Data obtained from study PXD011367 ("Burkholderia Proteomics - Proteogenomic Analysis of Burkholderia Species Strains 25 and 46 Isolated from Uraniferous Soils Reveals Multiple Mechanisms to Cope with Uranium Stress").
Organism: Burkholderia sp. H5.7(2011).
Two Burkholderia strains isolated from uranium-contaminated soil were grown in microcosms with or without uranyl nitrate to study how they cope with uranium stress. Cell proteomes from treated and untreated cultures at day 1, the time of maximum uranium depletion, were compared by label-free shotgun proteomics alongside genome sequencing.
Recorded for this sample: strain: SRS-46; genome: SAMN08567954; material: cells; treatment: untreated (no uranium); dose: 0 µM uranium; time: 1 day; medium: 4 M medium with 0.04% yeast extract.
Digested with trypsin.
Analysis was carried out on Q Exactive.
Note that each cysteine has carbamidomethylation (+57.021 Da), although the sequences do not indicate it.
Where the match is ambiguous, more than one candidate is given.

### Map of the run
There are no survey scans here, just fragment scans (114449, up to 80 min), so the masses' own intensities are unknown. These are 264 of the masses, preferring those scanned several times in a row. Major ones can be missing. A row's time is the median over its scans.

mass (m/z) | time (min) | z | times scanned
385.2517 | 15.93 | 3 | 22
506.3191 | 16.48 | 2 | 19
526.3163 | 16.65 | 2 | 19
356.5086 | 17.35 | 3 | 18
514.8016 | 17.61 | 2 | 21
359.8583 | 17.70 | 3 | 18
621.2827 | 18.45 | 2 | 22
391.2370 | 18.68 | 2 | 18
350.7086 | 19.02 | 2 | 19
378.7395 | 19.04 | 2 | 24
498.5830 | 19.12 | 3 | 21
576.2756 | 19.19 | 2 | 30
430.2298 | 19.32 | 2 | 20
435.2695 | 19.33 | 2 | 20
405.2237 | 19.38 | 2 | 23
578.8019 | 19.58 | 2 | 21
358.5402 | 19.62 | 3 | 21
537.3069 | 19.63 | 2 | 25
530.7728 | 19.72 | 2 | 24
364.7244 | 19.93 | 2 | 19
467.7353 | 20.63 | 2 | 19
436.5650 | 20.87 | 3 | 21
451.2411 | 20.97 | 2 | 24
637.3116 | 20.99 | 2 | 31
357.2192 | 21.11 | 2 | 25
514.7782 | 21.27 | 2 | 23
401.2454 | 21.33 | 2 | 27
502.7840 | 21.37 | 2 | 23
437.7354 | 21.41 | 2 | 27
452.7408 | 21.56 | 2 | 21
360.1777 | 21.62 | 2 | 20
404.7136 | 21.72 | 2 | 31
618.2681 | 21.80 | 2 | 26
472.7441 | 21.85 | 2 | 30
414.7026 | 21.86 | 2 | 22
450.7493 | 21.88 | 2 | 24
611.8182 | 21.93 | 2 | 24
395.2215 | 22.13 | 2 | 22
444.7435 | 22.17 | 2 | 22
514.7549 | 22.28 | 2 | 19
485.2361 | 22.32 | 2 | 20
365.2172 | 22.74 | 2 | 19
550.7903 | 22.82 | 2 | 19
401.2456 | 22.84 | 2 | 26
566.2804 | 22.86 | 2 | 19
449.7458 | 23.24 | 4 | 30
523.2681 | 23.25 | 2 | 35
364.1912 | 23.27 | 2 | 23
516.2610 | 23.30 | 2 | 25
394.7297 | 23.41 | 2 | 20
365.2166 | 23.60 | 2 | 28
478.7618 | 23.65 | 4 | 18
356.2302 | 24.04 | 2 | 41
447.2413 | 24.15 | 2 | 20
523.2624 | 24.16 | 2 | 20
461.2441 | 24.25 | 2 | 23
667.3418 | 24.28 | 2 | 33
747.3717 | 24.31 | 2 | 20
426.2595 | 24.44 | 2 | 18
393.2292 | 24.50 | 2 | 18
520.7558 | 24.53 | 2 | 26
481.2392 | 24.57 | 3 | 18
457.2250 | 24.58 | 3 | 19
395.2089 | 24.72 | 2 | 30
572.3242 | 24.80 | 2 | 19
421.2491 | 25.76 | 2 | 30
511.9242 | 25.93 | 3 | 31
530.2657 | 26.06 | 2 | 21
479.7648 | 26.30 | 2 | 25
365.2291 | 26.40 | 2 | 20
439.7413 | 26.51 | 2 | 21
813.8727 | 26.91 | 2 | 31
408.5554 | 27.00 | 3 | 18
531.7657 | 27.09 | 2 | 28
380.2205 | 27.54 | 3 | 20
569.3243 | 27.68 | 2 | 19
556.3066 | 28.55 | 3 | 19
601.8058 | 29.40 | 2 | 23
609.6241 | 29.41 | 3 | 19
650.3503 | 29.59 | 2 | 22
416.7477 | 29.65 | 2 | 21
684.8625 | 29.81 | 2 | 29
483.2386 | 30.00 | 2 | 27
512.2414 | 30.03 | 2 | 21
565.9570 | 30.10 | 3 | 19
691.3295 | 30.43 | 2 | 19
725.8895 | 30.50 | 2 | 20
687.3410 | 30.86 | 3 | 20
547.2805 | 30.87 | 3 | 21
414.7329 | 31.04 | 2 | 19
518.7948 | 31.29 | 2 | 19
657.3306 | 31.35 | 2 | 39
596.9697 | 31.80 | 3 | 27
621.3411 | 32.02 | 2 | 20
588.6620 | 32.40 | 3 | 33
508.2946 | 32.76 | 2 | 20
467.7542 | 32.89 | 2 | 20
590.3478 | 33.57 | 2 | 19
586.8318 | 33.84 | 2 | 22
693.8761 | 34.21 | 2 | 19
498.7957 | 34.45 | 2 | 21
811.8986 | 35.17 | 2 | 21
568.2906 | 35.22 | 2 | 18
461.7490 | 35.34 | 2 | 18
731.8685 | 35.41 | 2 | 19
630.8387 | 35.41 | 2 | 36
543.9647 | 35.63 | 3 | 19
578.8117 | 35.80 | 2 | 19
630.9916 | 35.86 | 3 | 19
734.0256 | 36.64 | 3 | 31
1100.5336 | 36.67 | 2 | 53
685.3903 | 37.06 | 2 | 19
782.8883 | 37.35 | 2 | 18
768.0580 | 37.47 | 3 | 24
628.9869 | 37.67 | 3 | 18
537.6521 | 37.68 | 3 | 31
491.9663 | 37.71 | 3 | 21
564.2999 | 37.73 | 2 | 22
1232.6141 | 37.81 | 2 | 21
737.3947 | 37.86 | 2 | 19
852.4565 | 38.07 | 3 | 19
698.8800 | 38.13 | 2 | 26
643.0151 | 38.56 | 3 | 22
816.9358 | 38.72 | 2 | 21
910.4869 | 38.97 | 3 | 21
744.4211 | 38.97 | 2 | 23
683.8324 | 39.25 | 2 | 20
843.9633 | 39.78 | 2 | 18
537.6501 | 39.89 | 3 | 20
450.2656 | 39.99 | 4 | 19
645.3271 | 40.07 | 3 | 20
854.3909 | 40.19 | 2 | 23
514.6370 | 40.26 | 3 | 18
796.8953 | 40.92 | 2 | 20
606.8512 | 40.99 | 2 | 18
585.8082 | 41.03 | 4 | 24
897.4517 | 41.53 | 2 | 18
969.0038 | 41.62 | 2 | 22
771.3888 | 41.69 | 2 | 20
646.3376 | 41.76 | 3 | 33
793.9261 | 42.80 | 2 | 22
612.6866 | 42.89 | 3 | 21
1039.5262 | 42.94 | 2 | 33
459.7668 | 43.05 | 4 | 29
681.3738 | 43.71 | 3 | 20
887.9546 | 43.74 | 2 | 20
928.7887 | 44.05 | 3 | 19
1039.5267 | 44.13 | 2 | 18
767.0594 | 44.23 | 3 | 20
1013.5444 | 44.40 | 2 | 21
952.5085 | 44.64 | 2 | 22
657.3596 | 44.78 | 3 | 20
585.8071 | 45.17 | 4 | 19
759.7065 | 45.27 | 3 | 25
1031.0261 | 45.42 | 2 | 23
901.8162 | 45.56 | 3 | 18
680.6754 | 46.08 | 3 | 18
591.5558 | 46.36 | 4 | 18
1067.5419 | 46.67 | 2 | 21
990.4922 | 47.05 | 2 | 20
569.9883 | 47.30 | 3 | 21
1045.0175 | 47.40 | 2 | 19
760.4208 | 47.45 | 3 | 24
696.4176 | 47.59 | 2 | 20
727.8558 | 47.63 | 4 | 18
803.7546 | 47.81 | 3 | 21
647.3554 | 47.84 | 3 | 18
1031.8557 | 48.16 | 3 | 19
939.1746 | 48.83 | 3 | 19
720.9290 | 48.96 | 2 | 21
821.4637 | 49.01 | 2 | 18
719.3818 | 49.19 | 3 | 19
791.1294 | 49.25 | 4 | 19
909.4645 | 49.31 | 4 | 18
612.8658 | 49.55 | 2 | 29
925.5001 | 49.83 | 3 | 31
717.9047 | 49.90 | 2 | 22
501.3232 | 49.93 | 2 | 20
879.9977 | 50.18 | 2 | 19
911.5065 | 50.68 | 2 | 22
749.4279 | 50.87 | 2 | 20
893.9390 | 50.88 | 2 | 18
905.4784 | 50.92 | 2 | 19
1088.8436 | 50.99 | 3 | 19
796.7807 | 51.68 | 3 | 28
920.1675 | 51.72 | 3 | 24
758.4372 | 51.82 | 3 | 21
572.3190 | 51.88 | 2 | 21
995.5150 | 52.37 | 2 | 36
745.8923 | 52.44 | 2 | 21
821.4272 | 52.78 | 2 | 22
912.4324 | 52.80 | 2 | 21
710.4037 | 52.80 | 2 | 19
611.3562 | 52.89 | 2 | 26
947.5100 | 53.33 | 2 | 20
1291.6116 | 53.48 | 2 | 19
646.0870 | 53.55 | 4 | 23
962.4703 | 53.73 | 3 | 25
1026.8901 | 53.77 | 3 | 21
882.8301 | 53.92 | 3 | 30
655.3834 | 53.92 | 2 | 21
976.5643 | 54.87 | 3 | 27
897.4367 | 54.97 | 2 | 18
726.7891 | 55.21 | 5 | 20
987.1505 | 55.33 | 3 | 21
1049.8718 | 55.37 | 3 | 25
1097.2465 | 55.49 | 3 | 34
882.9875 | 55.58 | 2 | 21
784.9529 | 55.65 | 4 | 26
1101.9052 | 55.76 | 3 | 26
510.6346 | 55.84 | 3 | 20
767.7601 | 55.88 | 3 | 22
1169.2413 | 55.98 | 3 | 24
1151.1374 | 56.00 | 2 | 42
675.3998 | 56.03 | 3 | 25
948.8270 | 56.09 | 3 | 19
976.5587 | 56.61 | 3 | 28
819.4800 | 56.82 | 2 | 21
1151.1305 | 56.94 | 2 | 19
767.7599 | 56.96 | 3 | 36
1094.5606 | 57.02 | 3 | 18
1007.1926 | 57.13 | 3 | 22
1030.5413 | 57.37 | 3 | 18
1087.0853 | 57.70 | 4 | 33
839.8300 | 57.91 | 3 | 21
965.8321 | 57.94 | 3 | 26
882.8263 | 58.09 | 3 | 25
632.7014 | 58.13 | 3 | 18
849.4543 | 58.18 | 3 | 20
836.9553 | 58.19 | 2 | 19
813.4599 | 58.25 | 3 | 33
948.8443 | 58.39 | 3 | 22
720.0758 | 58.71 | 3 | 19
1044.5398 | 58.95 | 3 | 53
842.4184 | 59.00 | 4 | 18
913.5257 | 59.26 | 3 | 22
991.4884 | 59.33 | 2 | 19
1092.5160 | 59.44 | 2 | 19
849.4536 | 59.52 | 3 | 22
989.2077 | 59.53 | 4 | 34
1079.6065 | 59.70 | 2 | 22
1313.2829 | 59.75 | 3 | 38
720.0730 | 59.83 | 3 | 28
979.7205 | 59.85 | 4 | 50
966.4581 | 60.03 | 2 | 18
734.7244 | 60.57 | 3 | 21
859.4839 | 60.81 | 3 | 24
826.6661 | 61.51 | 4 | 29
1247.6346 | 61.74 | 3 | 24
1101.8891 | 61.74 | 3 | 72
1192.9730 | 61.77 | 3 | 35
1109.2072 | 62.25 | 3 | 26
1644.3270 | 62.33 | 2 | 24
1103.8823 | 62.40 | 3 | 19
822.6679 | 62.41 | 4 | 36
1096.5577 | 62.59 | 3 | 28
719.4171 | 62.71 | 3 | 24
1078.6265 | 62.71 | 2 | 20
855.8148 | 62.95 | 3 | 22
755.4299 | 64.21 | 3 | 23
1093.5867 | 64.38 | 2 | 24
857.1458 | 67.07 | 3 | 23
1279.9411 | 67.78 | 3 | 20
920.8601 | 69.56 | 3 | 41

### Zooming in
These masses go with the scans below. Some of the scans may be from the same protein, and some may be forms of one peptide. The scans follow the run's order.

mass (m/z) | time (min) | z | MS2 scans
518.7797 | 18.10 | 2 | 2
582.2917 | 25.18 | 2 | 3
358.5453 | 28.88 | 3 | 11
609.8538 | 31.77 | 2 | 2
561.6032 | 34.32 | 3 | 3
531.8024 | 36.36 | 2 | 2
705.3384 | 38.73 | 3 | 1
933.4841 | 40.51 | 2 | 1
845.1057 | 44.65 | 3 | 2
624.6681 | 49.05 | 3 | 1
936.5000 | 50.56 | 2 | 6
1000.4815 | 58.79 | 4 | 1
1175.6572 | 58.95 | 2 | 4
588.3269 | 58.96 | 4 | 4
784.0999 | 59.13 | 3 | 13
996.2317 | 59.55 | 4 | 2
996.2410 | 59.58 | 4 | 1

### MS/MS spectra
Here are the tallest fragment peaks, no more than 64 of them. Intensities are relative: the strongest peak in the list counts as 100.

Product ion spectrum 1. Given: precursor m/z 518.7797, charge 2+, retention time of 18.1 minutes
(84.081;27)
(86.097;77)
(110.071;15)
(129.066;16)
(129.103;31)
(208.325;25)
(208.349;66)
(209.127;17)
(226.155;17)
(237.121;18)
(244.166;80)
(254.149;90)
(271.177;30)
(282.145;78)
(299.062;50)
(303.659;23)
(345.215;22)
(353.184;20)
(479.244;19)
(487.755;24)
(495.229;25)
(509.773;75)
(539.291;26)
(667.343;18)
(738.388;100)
Call: unknown

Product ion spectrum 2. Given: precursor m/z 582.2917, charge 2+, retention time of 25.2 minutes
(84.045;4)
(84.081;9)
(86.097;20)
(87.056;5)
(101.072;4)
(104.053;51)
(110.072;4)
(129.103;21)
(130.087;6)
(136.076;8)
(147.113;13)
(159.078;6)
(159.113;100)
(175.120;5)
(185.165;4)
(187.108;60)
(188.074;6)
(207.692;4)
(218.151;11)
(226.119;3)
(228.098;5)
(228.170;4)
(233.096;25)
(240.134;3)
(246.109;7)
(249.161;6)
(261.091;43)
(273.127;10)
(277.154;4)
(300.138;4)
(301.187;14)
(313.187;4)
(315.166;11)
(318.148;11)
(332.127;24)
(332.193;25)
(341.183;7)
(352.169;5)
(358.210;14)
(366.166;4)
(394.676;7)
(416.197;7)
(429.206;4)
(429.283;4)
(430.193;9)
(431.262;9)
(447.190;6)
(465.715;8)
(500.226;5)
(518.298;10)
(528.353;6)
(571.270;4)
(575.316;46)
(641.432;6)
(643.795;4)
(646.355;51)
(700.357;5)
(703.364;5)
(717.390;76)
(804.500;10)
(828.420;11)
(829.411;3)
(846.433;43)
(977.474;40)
Call: SVMEAAGSVNAK
Confidence: confident
Alternative assignments: none found
Annotated peaks:
147.113,y1+
218.151,y2+
332.193,y3+
431.262,y4+
518.298,y5+
575.316,y6+
646.355,y7+
717.390,y8+
846.433,y9+
977.474,y10+
187.108,b2+
318.148,b3+
447.190,b4+
129.103,y1-H2O+
130.087,y1-NH3+
315.166,y3-NH3+
700.357,y8-NH3+
828.420,y9-H2O+
829.411,y9-NH3+
300.138,b3-H2O+
159.113,a2+
233.096,ME-CO internal
261.091,ME internal
332.127,MEA internal
84.045,immonium E-H2O
84.081,immonium K-NH3
87.056,immonium N
104.053,immonium M

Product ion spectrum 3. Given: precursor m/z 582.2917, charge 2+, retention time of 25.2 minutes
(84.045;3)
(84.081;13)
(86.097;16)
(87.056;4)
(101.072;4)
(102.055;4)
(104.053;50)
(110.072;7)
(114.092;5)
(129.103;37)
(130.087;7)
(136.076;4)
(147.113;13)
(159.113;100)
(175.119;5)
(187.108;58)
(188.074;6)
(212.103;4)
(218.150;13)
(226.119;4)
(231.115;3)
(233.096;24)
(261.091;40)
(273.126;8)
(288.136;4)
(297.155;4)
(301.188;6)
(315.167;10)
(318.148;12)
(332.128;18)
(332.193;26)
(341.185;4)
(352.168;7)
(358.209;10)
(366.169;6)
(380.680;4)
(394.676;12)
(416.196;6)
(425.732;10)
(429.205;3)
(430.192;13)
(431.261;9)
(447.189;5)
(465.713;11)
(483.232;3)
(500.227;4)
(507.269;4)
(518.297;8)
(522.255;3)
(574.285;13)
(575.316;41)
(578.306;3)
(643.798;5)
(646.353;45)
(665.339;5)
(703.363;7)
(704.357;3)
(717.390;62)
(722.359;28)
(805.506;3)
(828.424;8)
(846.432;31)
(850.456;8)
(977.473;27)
The same precursor as scan 2 and at about the same time. Recurring here: that scan's y3+, y4+, y5+, y6+, y7+, y8+, y9+ and y10+.
Call: SVMEAAGSVNAK
Confidence: confident
Alternative assignments: none found
Annotated peaks:
147.113,y1+
218.150,y2+
332.193,y3+
431.261,y4+
518.297,y5+
575.316,y6+
646.353,y7+
717.390,y8+
846.432,y9+
977.473,y10+
187.108,b2+
318.148,b3+
447.189,b4+
129.103,y1-H2O+
130.087,y1-NH3+
315.167,y3-NH3+
828.424,y9-H2O+
159.113,a2+
231.115,VM internal
233.096,ME-CO internal
261.091,ME internal
332.128,MEA internal
84.045,immonium E-H2O
84.081,immonium K-NH3
87.056,immonium N
102.055,immonium E
104.053,immonium M

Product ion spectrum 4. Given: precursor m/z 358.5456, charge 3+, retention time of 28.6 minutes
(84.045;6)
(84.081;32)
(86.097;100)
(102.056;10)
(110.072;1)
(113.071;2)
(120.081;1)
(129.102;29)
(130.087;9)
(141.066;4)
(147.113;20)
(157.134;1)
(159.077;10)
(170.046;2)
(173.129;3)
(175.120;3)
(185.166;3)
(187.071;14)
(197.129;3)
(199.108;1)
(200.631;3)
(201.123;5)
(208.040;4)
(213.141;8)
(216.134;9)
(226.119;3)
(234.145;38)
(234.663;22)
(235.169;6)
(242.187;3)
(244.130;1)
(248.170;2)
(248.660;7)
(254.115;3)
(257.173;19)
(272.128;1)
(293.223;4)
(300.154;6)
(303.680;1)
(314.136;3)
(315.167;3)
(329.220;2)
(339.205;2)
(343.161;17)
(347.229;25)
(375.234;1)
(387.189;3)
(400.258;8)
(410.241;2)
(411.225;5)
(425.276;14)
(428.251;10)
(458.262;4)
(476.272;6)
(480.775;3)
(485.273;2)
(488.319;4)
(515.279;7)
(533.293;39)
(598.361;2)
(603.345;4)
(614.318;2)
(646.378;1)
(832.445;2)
Call: DLAKIADVTK
Confidence: fairly confident
Alternative assignments: none found
Annotated peaks:
147.113,y1+
347.229,y3+
533.293,y5+
646.378,y6+
300.154,b3+
428.251,b4+
129.102,y1-H2O+
130.087,y1-NH3+
329.220,y3-H2O+
515.279,y5-H2O+
410.241,b4-H2O+
411.225,b4-NH3+
201.123,a2+
400.258,a4+
159.077,AD-CO internal
187.071,AD internal
242.187,KI internal
387.189,ADVT internal
84.081,immonium K-NH3
86.097,immonium L/I

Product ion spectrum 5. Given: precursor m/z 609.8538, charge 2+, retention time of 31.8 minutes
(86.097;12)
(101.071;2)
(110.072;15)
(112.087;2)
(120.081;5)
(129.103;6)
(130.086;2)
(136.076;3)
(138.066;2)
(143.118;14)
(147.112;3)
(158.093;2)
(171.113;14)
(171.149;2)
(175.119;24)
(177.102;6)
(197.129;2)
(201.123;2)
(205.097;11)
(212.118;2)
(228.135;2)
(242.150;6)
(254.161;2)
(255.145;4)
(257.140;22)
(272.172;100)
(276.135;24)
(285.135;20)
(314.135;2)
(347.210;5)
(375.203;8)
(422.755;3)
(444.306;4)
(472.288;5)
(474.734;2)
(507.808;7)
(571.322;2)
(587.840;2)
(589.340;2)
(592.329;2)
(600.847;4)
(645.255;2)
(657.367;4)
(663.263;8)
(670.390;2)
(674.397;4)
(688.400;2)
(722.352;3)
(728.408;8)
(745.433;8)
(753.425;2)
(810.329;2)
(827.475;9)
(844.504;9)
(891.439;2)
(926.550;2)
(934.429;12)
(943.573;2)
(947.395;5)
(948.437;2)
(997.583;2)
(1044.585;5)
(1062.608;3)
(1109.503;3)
Call: GFAVVATEIRR
Confidence: confident
Alternative assignments: none found
Annotated peaks:
175.119,y1+
444.306,y3+
674.397,y5+
745.433,y6+
844.504,y7+
422.755,y7++
943.573,y8+
472.288,y8++
507.808,y9++
205.097,b2+
276.135,b3+
375.203,b4+
1044.585,b10+
158.093,y1-NH3+
657.367,y5-NH3+
728.408,y6-NH3+
827.475,y7-NH3+
926.550,y8-NH3+
997.583,y9-NH3+
177.102,a2+
347.210,a4+
600.847,prec-H2O++
86.097,immonium L/I
112.087,immonium R-NH3
120.081,immonium F

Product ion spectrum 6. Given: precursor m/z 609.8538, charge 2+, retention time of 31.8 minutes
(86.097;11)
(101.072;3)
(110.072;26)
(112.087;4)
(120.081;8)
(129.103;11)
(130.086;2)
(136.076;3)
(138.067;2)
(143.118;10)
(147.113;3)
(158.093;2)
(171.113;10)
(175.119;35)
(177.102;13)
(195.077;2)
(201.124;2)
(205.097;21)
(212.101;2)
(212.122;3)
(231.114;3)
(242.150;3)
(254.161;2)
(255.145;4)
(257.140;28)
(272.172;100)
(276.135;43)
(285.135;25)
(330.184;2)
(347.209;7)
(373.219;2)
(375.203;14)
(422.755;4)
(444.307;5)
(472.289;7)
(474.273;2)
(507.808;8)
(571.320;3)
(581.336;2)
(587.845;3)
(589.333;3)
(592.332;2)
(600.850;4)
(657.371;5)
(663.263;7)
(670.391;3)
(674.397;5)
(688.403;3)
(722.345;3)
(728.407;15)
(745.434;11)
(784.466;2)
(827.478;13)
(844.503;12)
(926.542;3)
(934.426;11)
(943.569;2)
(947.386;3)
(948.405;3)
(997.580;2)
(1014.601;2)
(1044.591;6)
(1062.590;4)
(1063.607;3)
The same precursor as scan 5 and at about the same time. Shared peaks include that scan's y3+, y5+, y6+, y7+, y7++, y8+, y8++ and y9++.
Call: GFAVVATEIRR
Confidence: confident
Alternative assignments: none found
Annotated peaks:
175.119,y1+
444.307,y3+
674.397,y5+
745.434,y6+
373.219,y6++
844.503,y7+
422.755,y7++
943.569,y8+
472.289,y8++
1014.601,y9+
507.808,y9++
581.336,y10++
205.097,b2+
276.135,b3+
375.203,b4+
474.273,b5+
1044.591,b10+
158.093,y1-NH3+
657.371,y5-NH3+
728.407,y6-NH3+
827.478,y7-NH3+
926.542,y8-NH3+
997.580,y9-NH3+
177.102,a2+
347.209,a4+
600.850,prec-H2O++
143.118,AV-CO internal
171.113,AV internal
86.097,immonium L/I
112.087,immonium R-NH3
120.081,immonium F

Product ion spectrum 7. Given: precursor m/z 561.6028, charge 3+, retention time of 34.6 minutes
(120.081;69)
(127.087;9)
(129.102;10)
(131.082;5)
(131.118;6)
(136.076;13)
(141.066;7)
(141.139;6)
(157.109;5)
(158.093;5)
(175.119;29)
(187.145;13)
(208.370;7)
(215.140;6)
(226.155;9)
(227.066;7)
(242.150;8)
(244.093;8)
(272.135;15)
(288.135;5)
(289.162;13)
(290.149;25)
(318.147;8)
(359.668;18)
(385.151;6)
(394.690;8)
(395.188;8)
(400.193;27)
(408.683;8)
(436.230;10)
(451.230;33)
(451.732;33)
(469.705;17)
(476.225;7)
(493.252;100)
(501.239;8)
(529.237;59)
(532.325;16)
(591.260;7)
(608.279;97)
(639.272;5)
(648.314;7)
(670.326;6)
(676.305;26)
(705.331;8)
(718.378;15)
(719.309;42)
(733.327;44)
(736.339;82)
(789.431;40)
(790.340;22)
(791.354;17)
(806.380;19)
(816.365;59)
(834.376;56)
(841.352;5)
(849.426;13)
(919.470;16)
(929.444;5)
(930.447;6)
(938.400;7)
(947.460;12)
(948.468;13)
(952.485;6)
Call: RQDEFGTLQDGFNR
Confidence: confident
Alternative assignments: none found
Annotated peaks:
175.119,y1+
289.162,y2+
436.230,y3+
493.252,y4+
608.279,y5+
736.339,y6+
849.426,y7+
400.193,b3+
529.237,b4+
676.305,b5+
733.327,b6+
834.376,b7+
947.460,b8+
157.109,y1-H2O+
158.093,y1-NH3+
272.135,y2-NH3+
476.225,y4-NH3+
719.309,y6-NH3+
359.668,y6-H2O++
816.365,b7-H2O+
408.683,b7-H2O++
929.444,b8-H2O+
501.239,a4+
648.314,a5+
705.331,a6+
806.380,a7+
919.470,a8+
187.145,TL-CO internal
215.140,TL internal
242.150,LQ internal
244.093,QD internal
120.081,immonium F
948.468,b8+ M+1

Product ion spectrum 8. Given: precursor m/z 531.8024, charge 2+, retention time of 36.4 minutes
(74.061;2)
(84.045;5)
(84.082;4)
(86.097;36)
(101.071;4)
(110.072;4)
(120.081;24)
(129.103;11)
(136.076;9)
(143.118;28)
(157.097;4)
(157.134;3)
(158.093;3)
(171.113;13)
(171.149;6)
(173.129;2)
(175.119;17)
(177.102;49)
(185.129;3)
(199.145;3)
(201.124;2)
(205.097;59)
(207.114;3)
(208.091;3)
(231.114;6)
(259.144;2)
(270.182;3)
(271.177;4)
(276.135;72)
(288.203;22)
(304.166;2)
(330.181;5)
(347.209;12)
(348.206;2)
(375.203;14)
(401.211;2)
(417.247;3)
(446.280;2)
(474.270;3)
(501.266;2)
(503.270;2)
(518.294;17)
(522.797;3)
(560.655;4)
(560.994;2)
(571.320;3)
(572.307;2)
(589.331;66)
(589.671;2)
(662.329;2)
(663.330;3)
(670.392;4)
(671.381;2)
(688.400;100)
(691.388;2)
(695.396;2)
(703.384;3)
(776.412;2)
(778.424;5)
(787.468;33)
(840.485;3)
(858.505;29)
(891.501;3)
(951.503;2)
Against scan 5, this peptide measures about 156.10 Da lighter. Recurring here: scan 5's b2+, b3+, b4+ and y1+. Moved by the same mass: scan 5's y3+ to 288.203 (y2+ here), y5+ to 518.294 (y4+ here), y6+ to 589.331 (y5+ here), y7+ to 688.400 (y6+ here), y8+ to 787.468 (y7+ here).
Call: GFAVVATEIR
Confidence: confident
Alternative assignments: none found
Annotated peaks:
175.119,y1+
288.203,y2+
417.247,y3+
518.294,y4+
589.331,y5+
688.400,y6+
787.468,y7+
858.505,y8+
205.097,b2+
276.135,b3+
375.203,b4+
474.270,b5+
158.093,y1-NH3+
271.177,y2-NH3+
501.266,y4-NH3+
571.320,y5-H2O+
572.307,y5-NH3+
670.392,y6-H2O+
177.102,a2+
347.209,a4+
446.280,a5+
522.797,prec-H2O++
143.118,AV-CO internal
171.113,AV internal
171.149,VV-CO internal
199.145,VV internal
270.182,AVV internal
74.061,immonium T
84.045,immonium E-H2O
86.097,immonium L/I
120.081,immonium F

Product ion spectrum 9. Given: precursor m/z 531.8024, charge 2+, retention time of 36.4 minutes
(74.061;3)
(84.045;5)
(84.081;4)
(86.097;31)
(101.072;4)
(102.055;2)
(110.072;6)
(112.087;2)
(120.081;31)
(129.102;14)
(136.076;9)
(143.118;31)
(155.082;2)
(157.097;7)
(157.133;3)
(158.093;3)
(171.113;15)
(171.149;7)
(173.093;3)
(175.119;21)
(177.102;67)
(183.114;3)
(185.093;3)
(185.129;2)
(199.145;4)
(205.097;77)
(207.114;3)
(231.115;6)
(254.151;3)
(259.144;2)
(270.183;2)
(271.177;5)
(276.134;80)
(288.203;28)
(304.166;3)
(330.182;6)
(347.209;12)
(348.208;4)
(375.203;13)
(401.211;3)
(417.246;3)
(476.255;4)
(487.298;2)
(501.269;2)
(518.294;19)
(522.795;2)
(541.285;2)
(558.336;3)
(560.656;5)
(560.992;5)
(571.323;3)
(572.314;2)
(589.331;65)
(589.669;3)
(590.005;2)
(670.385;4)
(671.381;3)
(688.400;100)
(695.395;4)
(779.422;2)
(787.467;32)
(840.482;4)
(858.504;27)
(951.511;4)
The same precursor as scan 8 and at about the same time. The peaks in common include scan 8's y1+, y2+, y3+, y4+, y5+, y6+, y7+ and y8+.
Call: GFAVVATEIR
Confidence: confident
Alternative assignments: none found
Annotated peaks:
175.119,y1+
288.203,y2+
417.246,y3+
518.294,y4+
589.331,y5+
688.400,y6+
787.467,y7+
858.504,y8+
205.097,b2+
276.134,b3+
375.203,b4+
158.093,y1-NH3+
271.177,y2-NH3+
501.269,y4-NH3+
571.323,y5-H2O+
670.385,y6-H2O+
177.102,a2+
347.209,a4+
522.795,prec-H2O++
143.118,AV-CO internal
155.082,AT-H2O internal
171.113,AV internal
171.149,VV-CO internal
173.093,AT internal
199.145,VV internal
270.183,AVV internal
74.061,immonium T
84.045,immonium E-H2O
86.097,immonium L/I
102.055,immonium E
112.087,immonium R-NH3
120.081,immonium F

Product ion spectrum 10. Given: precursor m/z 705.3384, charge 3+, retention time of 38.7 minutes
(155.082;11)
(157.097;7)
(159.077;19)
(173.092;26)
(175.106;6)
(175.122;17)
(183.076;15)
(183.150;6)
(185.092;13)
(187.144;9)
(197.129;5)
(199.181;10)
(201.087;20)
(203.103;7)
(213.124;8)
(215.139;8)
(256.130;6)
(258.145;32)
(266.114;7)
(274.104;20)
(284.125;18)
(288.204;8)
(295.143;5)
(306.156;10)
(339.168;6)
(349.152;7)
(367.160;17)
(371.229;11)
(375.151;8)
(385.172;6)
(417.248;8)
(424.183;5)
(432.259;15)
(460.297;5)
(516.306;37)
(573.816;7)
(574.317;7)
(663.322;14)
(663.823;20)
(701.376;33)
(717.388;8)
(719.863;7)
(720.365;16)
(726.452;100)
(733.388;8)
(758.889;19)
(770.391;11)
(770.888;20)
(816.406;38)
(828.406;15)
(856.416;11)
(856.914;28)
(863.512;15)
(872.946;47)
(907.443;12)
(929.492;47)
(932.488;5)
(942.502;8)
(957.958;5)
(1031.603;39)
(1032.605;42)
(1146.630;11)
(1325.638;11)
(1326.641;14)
Call: no peptide assigned

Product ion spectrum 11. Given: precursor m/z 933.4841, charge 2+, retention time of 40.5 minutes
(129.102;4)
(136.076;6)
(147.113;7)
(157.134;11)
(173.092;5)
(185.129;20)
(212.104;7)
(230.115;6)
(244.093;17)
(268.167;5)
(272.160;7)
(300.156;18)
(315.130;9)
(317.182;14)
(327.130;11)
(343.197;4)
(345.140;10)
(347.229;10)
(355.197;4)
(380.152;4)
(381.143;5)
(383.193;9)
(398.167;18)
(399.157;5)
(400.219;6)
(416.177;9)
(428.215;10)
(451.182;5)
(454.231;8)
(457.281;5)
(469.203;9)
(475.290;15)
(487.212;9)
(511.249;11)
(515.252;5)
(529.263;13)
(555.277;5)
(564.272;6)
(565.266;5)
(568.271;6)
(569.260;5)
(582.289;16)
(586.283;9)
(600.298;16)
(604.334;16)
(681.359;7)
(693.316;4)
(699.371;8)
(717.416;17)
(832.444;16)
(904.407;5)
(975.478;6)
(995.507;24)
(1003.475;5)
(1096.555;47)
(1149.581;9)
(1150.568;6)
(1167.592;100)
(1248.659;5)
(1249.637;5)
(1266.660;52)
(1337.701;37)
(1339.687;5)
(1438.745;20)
Call: LADQTAVATYDIEQTVK
Confidence: confident
Alternative assignments: none found
Annotated peaks:
147.113,y1+
347.229,y3+
475.290,y4+
604.334,y5+
717.416,y6+
832.444,y7+
995.507,y8+
1096.555,y9+
1167.592,y10+
1266.660,y11+
1337.701,y12+
1438.745,y13+
185.129,b2+
300.156,b3+
428.215,b4+
529.263,b5+
600.298,b6+
699.371,b7+
129.102,y1-H2O+
457.281,y4-H2O+
1149.581,y10-H2O+
1150.568,y10-NH3+
1248.659,y11-H2O+
1249.637,y11-NH3+
511.249,b5-H2O+
582.289,b6-H2O+
681.359,b7-H2O+
157.134,a2+
272.160,a3+
400.219,a4+
173.092,TA internal
212.104,QT-H2O internal
230.115,QT internal
244.093,DQ internal
315.130,ADQ internal
327.130,DQT-H2O internal
343.197,TAVA internal
345.140,DQT internal
416.177,ADQT internal
451.182,ATYD internal
136.076,immonium Y

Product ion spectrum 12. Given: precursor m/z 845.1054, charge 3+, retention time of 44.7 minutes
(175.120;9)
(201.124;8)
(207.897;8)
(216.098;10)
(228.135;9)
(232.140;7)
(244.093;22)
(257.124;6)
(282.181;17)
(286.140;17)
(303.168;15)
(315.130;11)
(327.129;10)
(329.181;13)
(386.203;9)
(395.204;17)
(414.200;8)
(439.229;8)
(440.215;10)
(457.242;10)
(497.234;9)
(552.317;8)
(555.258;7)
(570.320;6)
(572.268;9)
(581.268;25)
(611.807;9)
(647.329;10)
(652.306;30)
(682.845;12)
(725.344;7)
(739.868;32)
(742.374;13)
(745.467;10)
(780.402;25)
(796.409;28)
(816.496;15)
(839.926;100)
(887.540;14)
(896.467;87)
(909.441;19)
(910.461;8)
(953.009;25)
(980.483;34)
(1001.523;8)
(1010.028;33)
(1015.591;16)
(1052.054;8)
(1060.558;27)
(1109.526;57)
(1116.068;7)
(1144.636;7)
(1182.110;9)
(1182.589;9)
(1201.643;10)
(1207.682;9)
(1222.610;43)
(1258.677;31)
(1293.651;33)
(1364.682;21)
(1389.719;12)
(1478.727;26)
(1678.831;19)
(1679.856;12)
Call: VADQTNLLSLNAAIEAEKAGEYGR
Confidence: confident
Alternative assignments: none found
Annotated peaks:
175.120,y1+
232.140,y2+
395.204,y3+
581.268,y5+
652.306,y6+
780.402,y7+
909.441,y8+
980.483,y9+
1109.526,y10+
1222.610,y11+
611.807,y11++
1293.651,y12+
647.329,y12++
1364.682,y13+
682.845,y13++
1478.727,y14+
739.868,y14++
796.409,y15++
1678.831,y16+
839.926,y16++
896.467,y17++
953.009,y18++
1010.028,y19++
1060.558,y20++
286.140,b3+
414.200,b4+
742.374,b7+
1001.523,y19-NH3++
1116.068,y21-NH3++
497.234,b5-H2O+
725.344,b7-NH3+
386.203,a4+
201.124,LS internal
216.098,TN internal
228.135,NL internal
244.093,DQ internal
257.124,NAA internal
315.130,ADQ internal
329.181,TNL internal
457.242,QTNL internal

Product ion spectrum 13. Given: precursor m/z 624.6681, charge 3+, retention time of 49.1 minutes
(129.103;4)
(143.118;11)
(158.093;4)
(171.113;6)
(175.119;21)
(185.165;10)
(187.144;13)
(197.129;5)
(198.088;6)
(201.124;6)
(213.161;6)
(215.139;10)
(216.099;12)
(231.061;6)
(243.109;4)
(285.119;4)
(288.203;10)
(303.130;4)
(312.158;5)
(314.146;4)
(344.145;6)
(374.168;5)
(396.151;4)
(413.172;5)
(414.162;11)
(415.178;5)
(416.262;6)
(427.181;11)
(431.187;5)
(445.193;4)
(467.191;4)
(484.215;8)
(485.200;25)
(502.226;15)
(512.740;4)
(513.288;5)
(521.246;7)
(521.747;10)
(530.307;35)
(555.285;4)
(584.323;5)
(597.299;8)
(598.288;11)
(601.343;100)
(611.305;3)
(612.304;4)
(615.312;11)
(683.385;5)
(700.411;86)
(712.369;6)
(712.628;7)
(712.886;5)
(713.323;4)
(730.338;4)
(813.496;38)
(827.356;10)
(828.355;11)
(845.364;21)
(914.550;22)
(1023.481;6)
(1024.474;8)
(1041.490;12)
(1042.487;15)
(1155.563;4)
Call: QSSQAIDDLTLVANQLR
Confidence: confident
Alternative assignments: none found
Annotated peaks:
175.119,y1+
288.203,y2+
416.262,y3+
530.307,y4+
601.343,y5+
700.411,y6+
813.496,y7+
914.550,y8+
216.099,b2+
303.130,b3+
431.187,b4+
502.226,b5+
615.312,b6+
730.338,b7+
845.364,b8+
158.093,y1-NH3+
683.385,y6-NH3+
712.886,y13-NH3++
198.088,b2-H2O+
285.119,b3-H2O+
414.162,b4-NH3+
484.215,b5-H2O+
485.200,b5-NH3+
597.299,b6-H2O+
598.288,b6-NH3+
827.356,b8-H2O+
1041.490,b10-H2O+
1155.563,b11-NH3+
143.118,VA-CO internal
171.113,VA internal
185.165,LV-CO internal
187.144,LT-CO internal
197.129,LT-H2O internal
213.161,LV internal
215.139,LT internal
231.061,DD internal
243.109,NQ internal
314.146,ANQ internal
344.145,IDD internal
374.168,SSQA internal
445.193,DDLT internal
1042.487,b10-H2O+ M+1

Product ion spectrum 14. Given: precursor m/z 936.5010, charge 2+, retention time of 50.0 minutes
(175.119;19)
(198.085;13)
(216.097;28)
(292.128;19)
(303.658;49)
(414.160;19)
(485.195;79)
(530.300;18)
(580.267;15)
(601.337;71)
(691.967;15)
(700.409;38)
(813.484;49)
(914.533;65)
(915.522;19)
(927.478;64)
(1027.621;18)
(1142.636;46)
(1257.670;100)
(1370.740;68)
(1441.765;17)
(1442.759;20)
The same neutral mass as scan 13, in a different charge state. The peaks in common include scan 13's b2+, y1+, y4+, y5+, y6+, y7+ and y8+.
Call: QSSQAIDDLTLVANQLR
Confidence: confident
Alternative assignments: none found
Annotated peaks:
175.119,y1+
530.300,y4+
601.337,y5+
700.409,y6+
813.484,y7+
914.533,y8+
1027.621,y9+
1142.636,y10+
1257.670,y11+
1370.740,y12+
1441.765,y13+
216.097,b2+
198.085,b2-H2O+
414.160,b4-NH3+
485.195,b5-NH3+
927.478,prec-H2O++
1442.759,y13+ M+1

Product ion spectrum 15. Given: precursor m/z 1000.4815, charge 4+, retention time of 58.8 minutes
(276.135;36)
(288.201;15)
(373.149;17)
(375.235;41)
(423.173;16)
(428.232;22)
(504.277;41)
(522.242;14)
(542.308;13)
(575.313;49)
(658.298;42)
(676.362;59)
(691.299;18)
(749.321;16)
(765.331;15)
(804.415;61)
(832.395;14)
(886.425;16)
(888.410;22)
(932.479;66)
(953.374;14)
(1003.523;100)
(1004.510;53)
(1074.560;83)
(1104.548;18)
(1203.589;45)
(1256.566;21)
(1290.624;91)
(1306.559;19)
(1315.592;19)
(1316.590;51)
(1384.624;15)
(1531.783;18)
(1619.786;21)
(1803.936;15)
Call: FQM[Oxidation]VNEGMQTQASGAEQITQALSQLSEAAQQTAESLR via the M+1 peak
Confidence: leaning
Alternative assignments: FQM[Oxidation]VNEGMQTQASGAEQITQALSQ[Deamidated]LSEAAQQTAESLR [doubtful]; FQMVNEGM[Oxidation]QTQASGAEQITQALSQLSEAAQQTAESLR via the M+1 peak [doubtful]
Annotated peaks, taking the likeliest candidate:
288.201,y2+
375.235,y3+
504.277,y4+
575.313,y5+
676.362,y6+
804.415,y7+
932.479,y8+
1003.523,y9+
1074.560,y10+
1203.589,y11+
1290.624,y12+
1531.783,y14+
276.135,b2+
423.173,b3+
522.242,b4+
765.331,b6+
953.374,b8+

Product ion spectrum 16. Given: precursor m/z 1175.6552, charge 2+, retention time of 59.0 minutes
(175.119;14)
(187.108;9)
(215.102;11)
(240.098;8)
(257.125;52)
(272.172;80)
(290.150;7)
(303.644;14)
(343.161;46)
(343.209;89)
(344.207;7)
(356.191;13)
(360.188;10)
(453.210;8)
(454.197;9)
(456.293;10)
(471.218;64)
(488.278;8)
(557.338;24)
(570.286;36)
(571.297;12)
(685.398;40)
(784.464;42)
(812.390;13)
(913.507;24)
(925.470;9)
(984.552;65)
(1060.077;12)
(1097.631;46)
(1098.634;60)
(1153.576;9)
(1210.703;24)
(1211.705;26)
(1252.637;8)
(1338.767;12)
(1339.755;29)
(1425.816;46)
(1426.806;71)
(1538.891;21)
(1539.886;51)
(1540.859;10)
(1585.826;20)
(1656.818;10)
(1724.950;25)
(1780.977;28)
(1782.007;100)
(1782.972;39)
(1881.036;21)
Call: DVQQVGGQLSQIIAEVQTLAPR
Confidence: fairly confident
Alternative assignments: none found
Annotated peaks:
175.119,y1+
272.172,y2+
343.209,y3+
456.293,y4+
557.338,y5+
685.398,y6+
784.464,y7+
913.507,y8+
984.552,y9+
1097.631,y10+
1210.703,y11+
1338.767,y12+
1425.816,y13+
1538.891,y14+
1780.977,y17+
215.102,b2+
343.161,b3+
471.218,b4+
570.286,b5+
812.390,b8+
925.470,b9+
1060.077,y20-NH3++
453.210,b4-H2O+
454.197,b4-NH3+
187.108,a2+
257.125,QQ internal
356.191,VQQ internal
1098.634,y10+ M+1
1211.705,y11+ M+1

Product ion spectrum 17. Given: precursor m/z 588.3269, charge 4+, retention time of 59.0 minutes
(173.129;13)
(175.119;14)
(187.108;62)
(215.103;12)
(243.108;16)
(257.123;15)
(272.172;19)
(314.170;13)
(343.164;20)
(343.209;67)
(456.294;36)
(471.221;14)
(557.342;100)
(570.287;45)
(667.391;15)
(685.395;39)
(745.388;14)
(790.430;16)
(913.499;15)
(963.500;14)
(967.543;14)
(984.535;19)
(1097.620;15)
The same neutral mass as scan 16, in a different charge state and at about the same time. The peaks in common include that scan's b4+, b5+, y1+, y2+, y3+, y4+, y5+ and y6+.
Call: DVQQVGGQLSQIIAEVQTLAPR
Confidence: confident
Alternative assignments: none found
Annotated peaks:
175.119,y1+
272.172,y2+
343.209,y3+
456.294,y4+
557.342,y5+
685.395,y6+
215.103,b2+
343.164,b3+
471.221,b4+
570.287,b5+
667.391,y6-H2O+
187.108,a2+
243.108,GGQ internal
257.123,QQ internal
314.170,IAE internal

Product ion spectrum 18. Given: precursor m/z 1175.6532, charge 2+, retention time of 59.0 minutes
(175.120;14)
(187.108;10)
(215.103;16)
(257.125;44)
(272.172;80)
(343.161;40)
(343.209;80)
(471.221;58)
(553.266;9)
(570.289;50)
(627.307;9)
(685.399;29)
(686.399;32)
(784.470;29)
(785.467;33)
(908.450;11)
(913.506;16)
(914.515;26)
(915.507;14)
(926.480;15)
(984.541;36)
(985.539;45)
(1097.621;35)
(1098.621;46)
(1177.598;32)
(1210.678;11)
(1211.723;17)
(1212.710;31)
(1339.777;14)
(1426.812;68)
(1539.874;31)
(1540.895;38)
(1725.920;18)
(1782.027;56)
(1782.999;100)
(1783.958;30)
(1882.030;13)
Same precursor as scan 16 and at about the same time. The peaks in common include that scan's y1+, y2+, y3+, y6+, y7+, y8+, y9+ and y10+.
Call: DVQQVGGQLSQIIAEVQTLAPR
Confidence: confident
Alternative assignments: none found
Annotated peaks:
175.120,y1+
272.172,y2+
343.209,y3+
685.399,y6+
784.470,y7+
913.506,y8+
984.541,y9+
1097.621,y10+
215.103,b2+
343.161,b3+
471.221,b4+
570.289,b5+
627.307,b6+
553.266,b5-NH3+
908.450,b9-NH3+
187.108,a2+
257.125,QQ internal
1098.621,y10+ M+1

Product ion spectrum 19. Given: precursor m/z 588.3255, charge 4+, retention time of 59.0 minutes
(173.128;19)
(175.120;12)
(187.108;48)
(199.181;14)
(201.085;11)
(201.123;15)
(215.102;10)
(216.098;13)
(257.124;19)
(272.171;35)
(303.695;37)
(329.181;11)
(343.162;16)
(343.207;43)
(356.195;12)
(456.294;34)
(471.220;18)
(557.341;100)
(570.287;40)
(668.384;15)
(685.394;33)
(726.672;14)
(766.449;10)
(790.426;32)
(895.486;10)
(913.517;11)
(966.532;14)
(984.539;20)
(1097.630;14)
Same precursor as scan 17 and at about the same time. Recurring here: scan 17's b4+, b5+, y1+, y2+, y3+, y4+, y5+ and y6+.
Call: DVQQVGGQLSQIIAEVQTLAPR
Confidence: confident
Alternative assignments: none found
Annotated peaks:
175.120,y1+
272.171,y2+
343.207,y3+
456.294,y4+
557.341,y5+
685.394,y6+
913.517,y8+
984.539,y9+
1097.630,y10+
215.102,b2+
343.162,b3+
471.220,b4+
570.287,b5+
668.384,y6-NH3+
766.449,y7-H2O+
895.486,y8-H2O+
966.532,y9-H2O+
187.108,a2+
173.128,LS-CO internal
201.085,AE internal
201.123,LS internal
216.098,SQ internal
257.124,QQ internal
329.181,QLS internal
356.195,VQQ internal

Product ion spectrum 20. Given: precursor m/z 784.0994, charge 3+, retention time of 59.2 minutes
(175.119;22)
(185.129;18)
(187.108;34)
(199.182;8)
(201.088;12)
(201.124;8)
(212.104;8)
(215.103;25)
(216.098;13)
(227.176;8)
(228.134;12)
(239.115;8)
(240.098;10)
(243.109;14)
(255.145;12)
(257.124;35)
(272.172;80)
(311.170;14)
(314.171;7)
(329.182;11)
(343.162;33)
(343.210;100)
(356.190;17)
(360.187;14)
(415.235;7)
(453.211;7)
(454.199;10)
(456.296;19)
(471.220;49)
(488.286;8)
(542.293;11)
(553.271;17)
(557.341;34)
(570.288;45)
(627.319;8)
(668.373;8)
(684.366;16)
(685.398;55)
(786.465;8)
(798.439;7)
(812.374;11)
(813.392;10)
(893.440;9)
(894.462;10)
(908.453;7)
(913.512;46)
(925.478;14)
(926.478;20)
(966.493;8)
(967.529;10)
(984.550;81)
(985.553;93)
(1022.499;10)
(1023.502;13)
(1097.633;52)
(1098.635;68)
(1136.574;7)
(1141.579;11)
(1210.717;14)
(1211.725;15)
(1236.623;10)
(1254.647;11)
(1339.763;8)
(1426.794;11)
Same neutral mass as scan 17, in a different charge state and at about the same time. The peaks in common include that scan's b4+, b5+, y1+, y2+, y3+, y4+, y5+ and y6+.
Call: DVQQVGGQLSQIIAEVQTLAPR
Confidence: confident
Alternative assignments: none found
Annotated peaks:
175.119,y1+
272.172,y2+
343.210,y3+
456.296,y4+
557.341,y5+
685.398,y6+
913.512,y8+
984.550,y9+
1097.633,y10+
1210.717,y11+
215.103,b2+
343.162,b3+
471.220,b4+
570.288,b5+
925.478,b9+
255.145,y2-NH3+
668.373,y6-NH3+
967.529,y9-NH3+
453.211,b4-H2O+
454.199,b4-NH3+
908.453,b9-NH3+
1236.623,b12-NH3+
187.108,a2+
542.293,a5+
185.129,IA internal
199.182,II-CO internal
201.088,AE internal
201.124,LS internal
216.098,SQ internal
227.176,II internal
228.134,VQ internal
243.109,GGQ internal
257.124,QQ internal
311.170,QLS-H2O internal
314.171,IAE internal
329.182,QLS internal
985.553,y9+ M+1
1098.635,y10+ M+1
1211.725,y11+ M+1

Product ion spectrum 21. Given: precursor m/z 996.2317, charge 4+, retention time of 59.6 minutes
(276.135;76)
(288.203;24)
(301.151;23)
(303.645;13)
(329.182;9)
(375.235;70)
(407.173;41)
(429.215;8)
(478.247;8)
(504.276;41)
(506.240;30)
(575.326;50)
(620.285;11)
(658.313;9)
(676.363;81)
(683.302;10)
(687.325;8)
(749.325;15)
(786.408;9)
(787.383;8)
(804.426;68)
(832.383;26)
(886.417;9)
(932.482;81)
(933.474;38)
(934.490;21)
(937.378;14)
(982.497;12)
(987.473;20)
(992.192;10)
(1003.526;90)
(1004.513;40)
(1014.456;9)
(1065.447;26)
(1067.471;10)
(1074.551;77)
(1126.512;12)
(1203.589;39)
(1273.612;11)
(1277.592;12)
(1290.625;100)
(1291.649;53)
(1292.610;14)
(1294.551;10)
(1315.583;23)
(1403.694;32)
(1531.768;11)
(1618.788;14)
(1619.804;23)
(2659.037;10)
Call: FQMVNEGMQTQASGAEQITQALSQLSEAAQQTAESLR
Confidence: confident
Alternative assignments: none found
Annotated peaks:
288.203,y2+
375.235,y3+
504.276,y4+
676.363,y6+
804.426,y7+
932.482,y8+
1003.526,y9+
1074.551,y10+
1203.589,y11+
1290.625,y12+
1403.694,y13+
1531.768,y14+
1618.788,y15+
276.135,b2+
407.173,b3+
506.240,b4+
620.285,b5+
749.325,b6+
937.378,b8+
1065.447,b9+
1294.551,b11+
786.408,y7-H2O+
787.383,y7-NH3+
1273.612,y12-NH3+
478.247,a4+
301.151,TQA internal
329.182,LSQ internal
1619.804,y15+ M+1

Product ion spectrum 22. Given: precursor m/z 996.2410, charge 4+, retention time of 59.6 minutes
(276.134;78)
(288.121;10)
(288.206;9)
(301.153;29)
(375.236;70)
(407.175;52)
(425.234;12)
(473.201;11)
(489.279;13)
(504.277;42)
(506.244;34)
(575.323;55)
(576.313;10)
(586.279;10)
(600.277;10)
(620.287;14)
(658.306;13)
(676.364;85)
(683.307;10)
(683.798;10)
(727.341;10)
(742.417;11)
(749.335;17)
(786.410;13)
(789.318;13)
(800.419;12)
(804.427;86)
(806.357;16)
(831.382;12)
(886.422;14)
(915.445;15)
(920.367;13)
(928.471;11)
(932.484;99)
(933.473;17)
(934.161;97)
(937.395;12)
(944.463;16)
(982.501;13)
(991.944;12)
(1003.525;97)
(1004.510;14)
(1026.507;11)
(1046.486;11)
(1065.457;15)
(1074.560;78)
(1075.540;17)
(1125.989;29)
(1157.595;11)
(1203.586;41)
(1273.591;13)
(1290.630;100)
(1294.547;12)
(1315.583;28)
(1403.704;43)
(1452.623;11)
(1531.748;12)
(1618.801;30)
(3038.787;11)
The same precursor as scan 21 and at about the same time. Recurring here: scan 21's y8+, y9+, y10+, y11+, y12+, y13+, y14+ and y15+.
Call: FQMVNEGMQTQASGAEQITQALSQLSEAAQQTAESLR
Confidence: fairly confident
Alternative assignments: none found
Annotated peaks:
288.206,y2+
375.236,y3+
504.277,y4+
575.323,y5+
676.364,y6+
804.427,y7+
932.484,y8+
1003.525,y9+
1074.560,y10+
1203.586,y11+
1290.630,y12+
1403.704,y13+
1531.748,y14+
1618.801,y15+
276.134,b2+
407.175,b3+
506.244,b4+
620.287,b5+
749.335,b6+
806.357,b7+
937.395,b8+
1065.457,b9+
1294.547,b11+
1452.623,b13+
786.410,y7-H2O+
915.445,y8-NH3+
1273.591,y12-NH3+
789.318,b7-NH3+
920.367,b8-NH3+
288.121,SEA internal
301.153,TQA internal

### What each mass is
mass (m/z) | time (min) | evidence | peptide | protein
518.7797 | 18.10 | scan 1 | unknown | -
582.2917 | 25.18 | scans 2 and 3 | SVMEAAGSVNAK | a variant or close relative of Chemotaxis protein (A0A107J6S3)
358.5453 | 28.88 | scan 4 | DLAKIADVTK | Chemotaxis protein (A0A107J6S3)
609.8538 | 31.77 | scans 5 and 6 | GFAVVATEIRR | Chemotaxis protein (A0A107J6S3)
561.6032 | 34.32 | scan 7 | RQDEFGTLQDGFNR | a variant or close relative of Chemotaxis protein (A0A107J6S3)
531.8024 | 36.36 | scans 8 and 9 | GFAVVATEIR | Chemotaxis protein (A0A107J6S3)
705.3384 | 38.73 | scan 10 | unknown | -
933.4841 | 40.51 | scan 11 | LADQTAVATYDIEQTVK | Chemotaxis protein (A0A107J6S3)
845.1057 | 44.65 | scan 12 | VADQTNLLSLNAAIEAEKAGEYGR | Chemotaxis protein (A0A107J6S3)
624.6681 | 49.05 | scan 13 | QSSQAIDDLTLVANQLR | Chemotaxis protein (A0A107J6S3)
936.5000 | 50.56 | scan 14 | QSSQAIDDLTLVANQLR | Chemotaxis protein (A0A107J6S3)
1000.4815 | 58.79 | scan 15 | FQM[Oxidation]VNEGMQTQASGAEQITQALSQLSEAAQQTAESLR via the M+1 peak (modification uncertain) | Chemotaxis protein (A0A107J6S3)
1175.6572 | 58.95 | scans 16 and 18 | DVQQVGGQLSQIIAEVQTLAPR | Chemotaxis protein (A0A107J6S3)
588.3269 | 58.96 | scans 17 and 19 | DVQQVGGQLSQIIAEVQTLAPR | Chemotaxis protein (A0A107J6S3)
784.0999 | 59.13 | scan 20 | DVQQVGGQLSQIIAEVQTLAPR | Chemotaxis protein (A0A107J6S3)
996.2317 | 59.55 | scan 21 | FQMVNEGMQTQASGAEQITQALSQLSEAAQQTAESLR | Chemotaxis protein (A0A107J6S3)
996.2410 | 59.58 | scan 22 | FQMVNEGMQTQASGAEQITQALSQLSEAAQQTAESLR | Chemotaxis protein (A0A107J6S3)

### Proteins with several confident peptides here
- Scans 2, 3, 4, 5, 6, 7, 8, 9, 11, 12, 13, 14, 15, 16, 17, 18, 19, 20, 21 and 22: 10 peptides of Chemotaxis protein (WM16_07065, A0A107J6S3, Burkholderia ubonensis) or of its close relatives.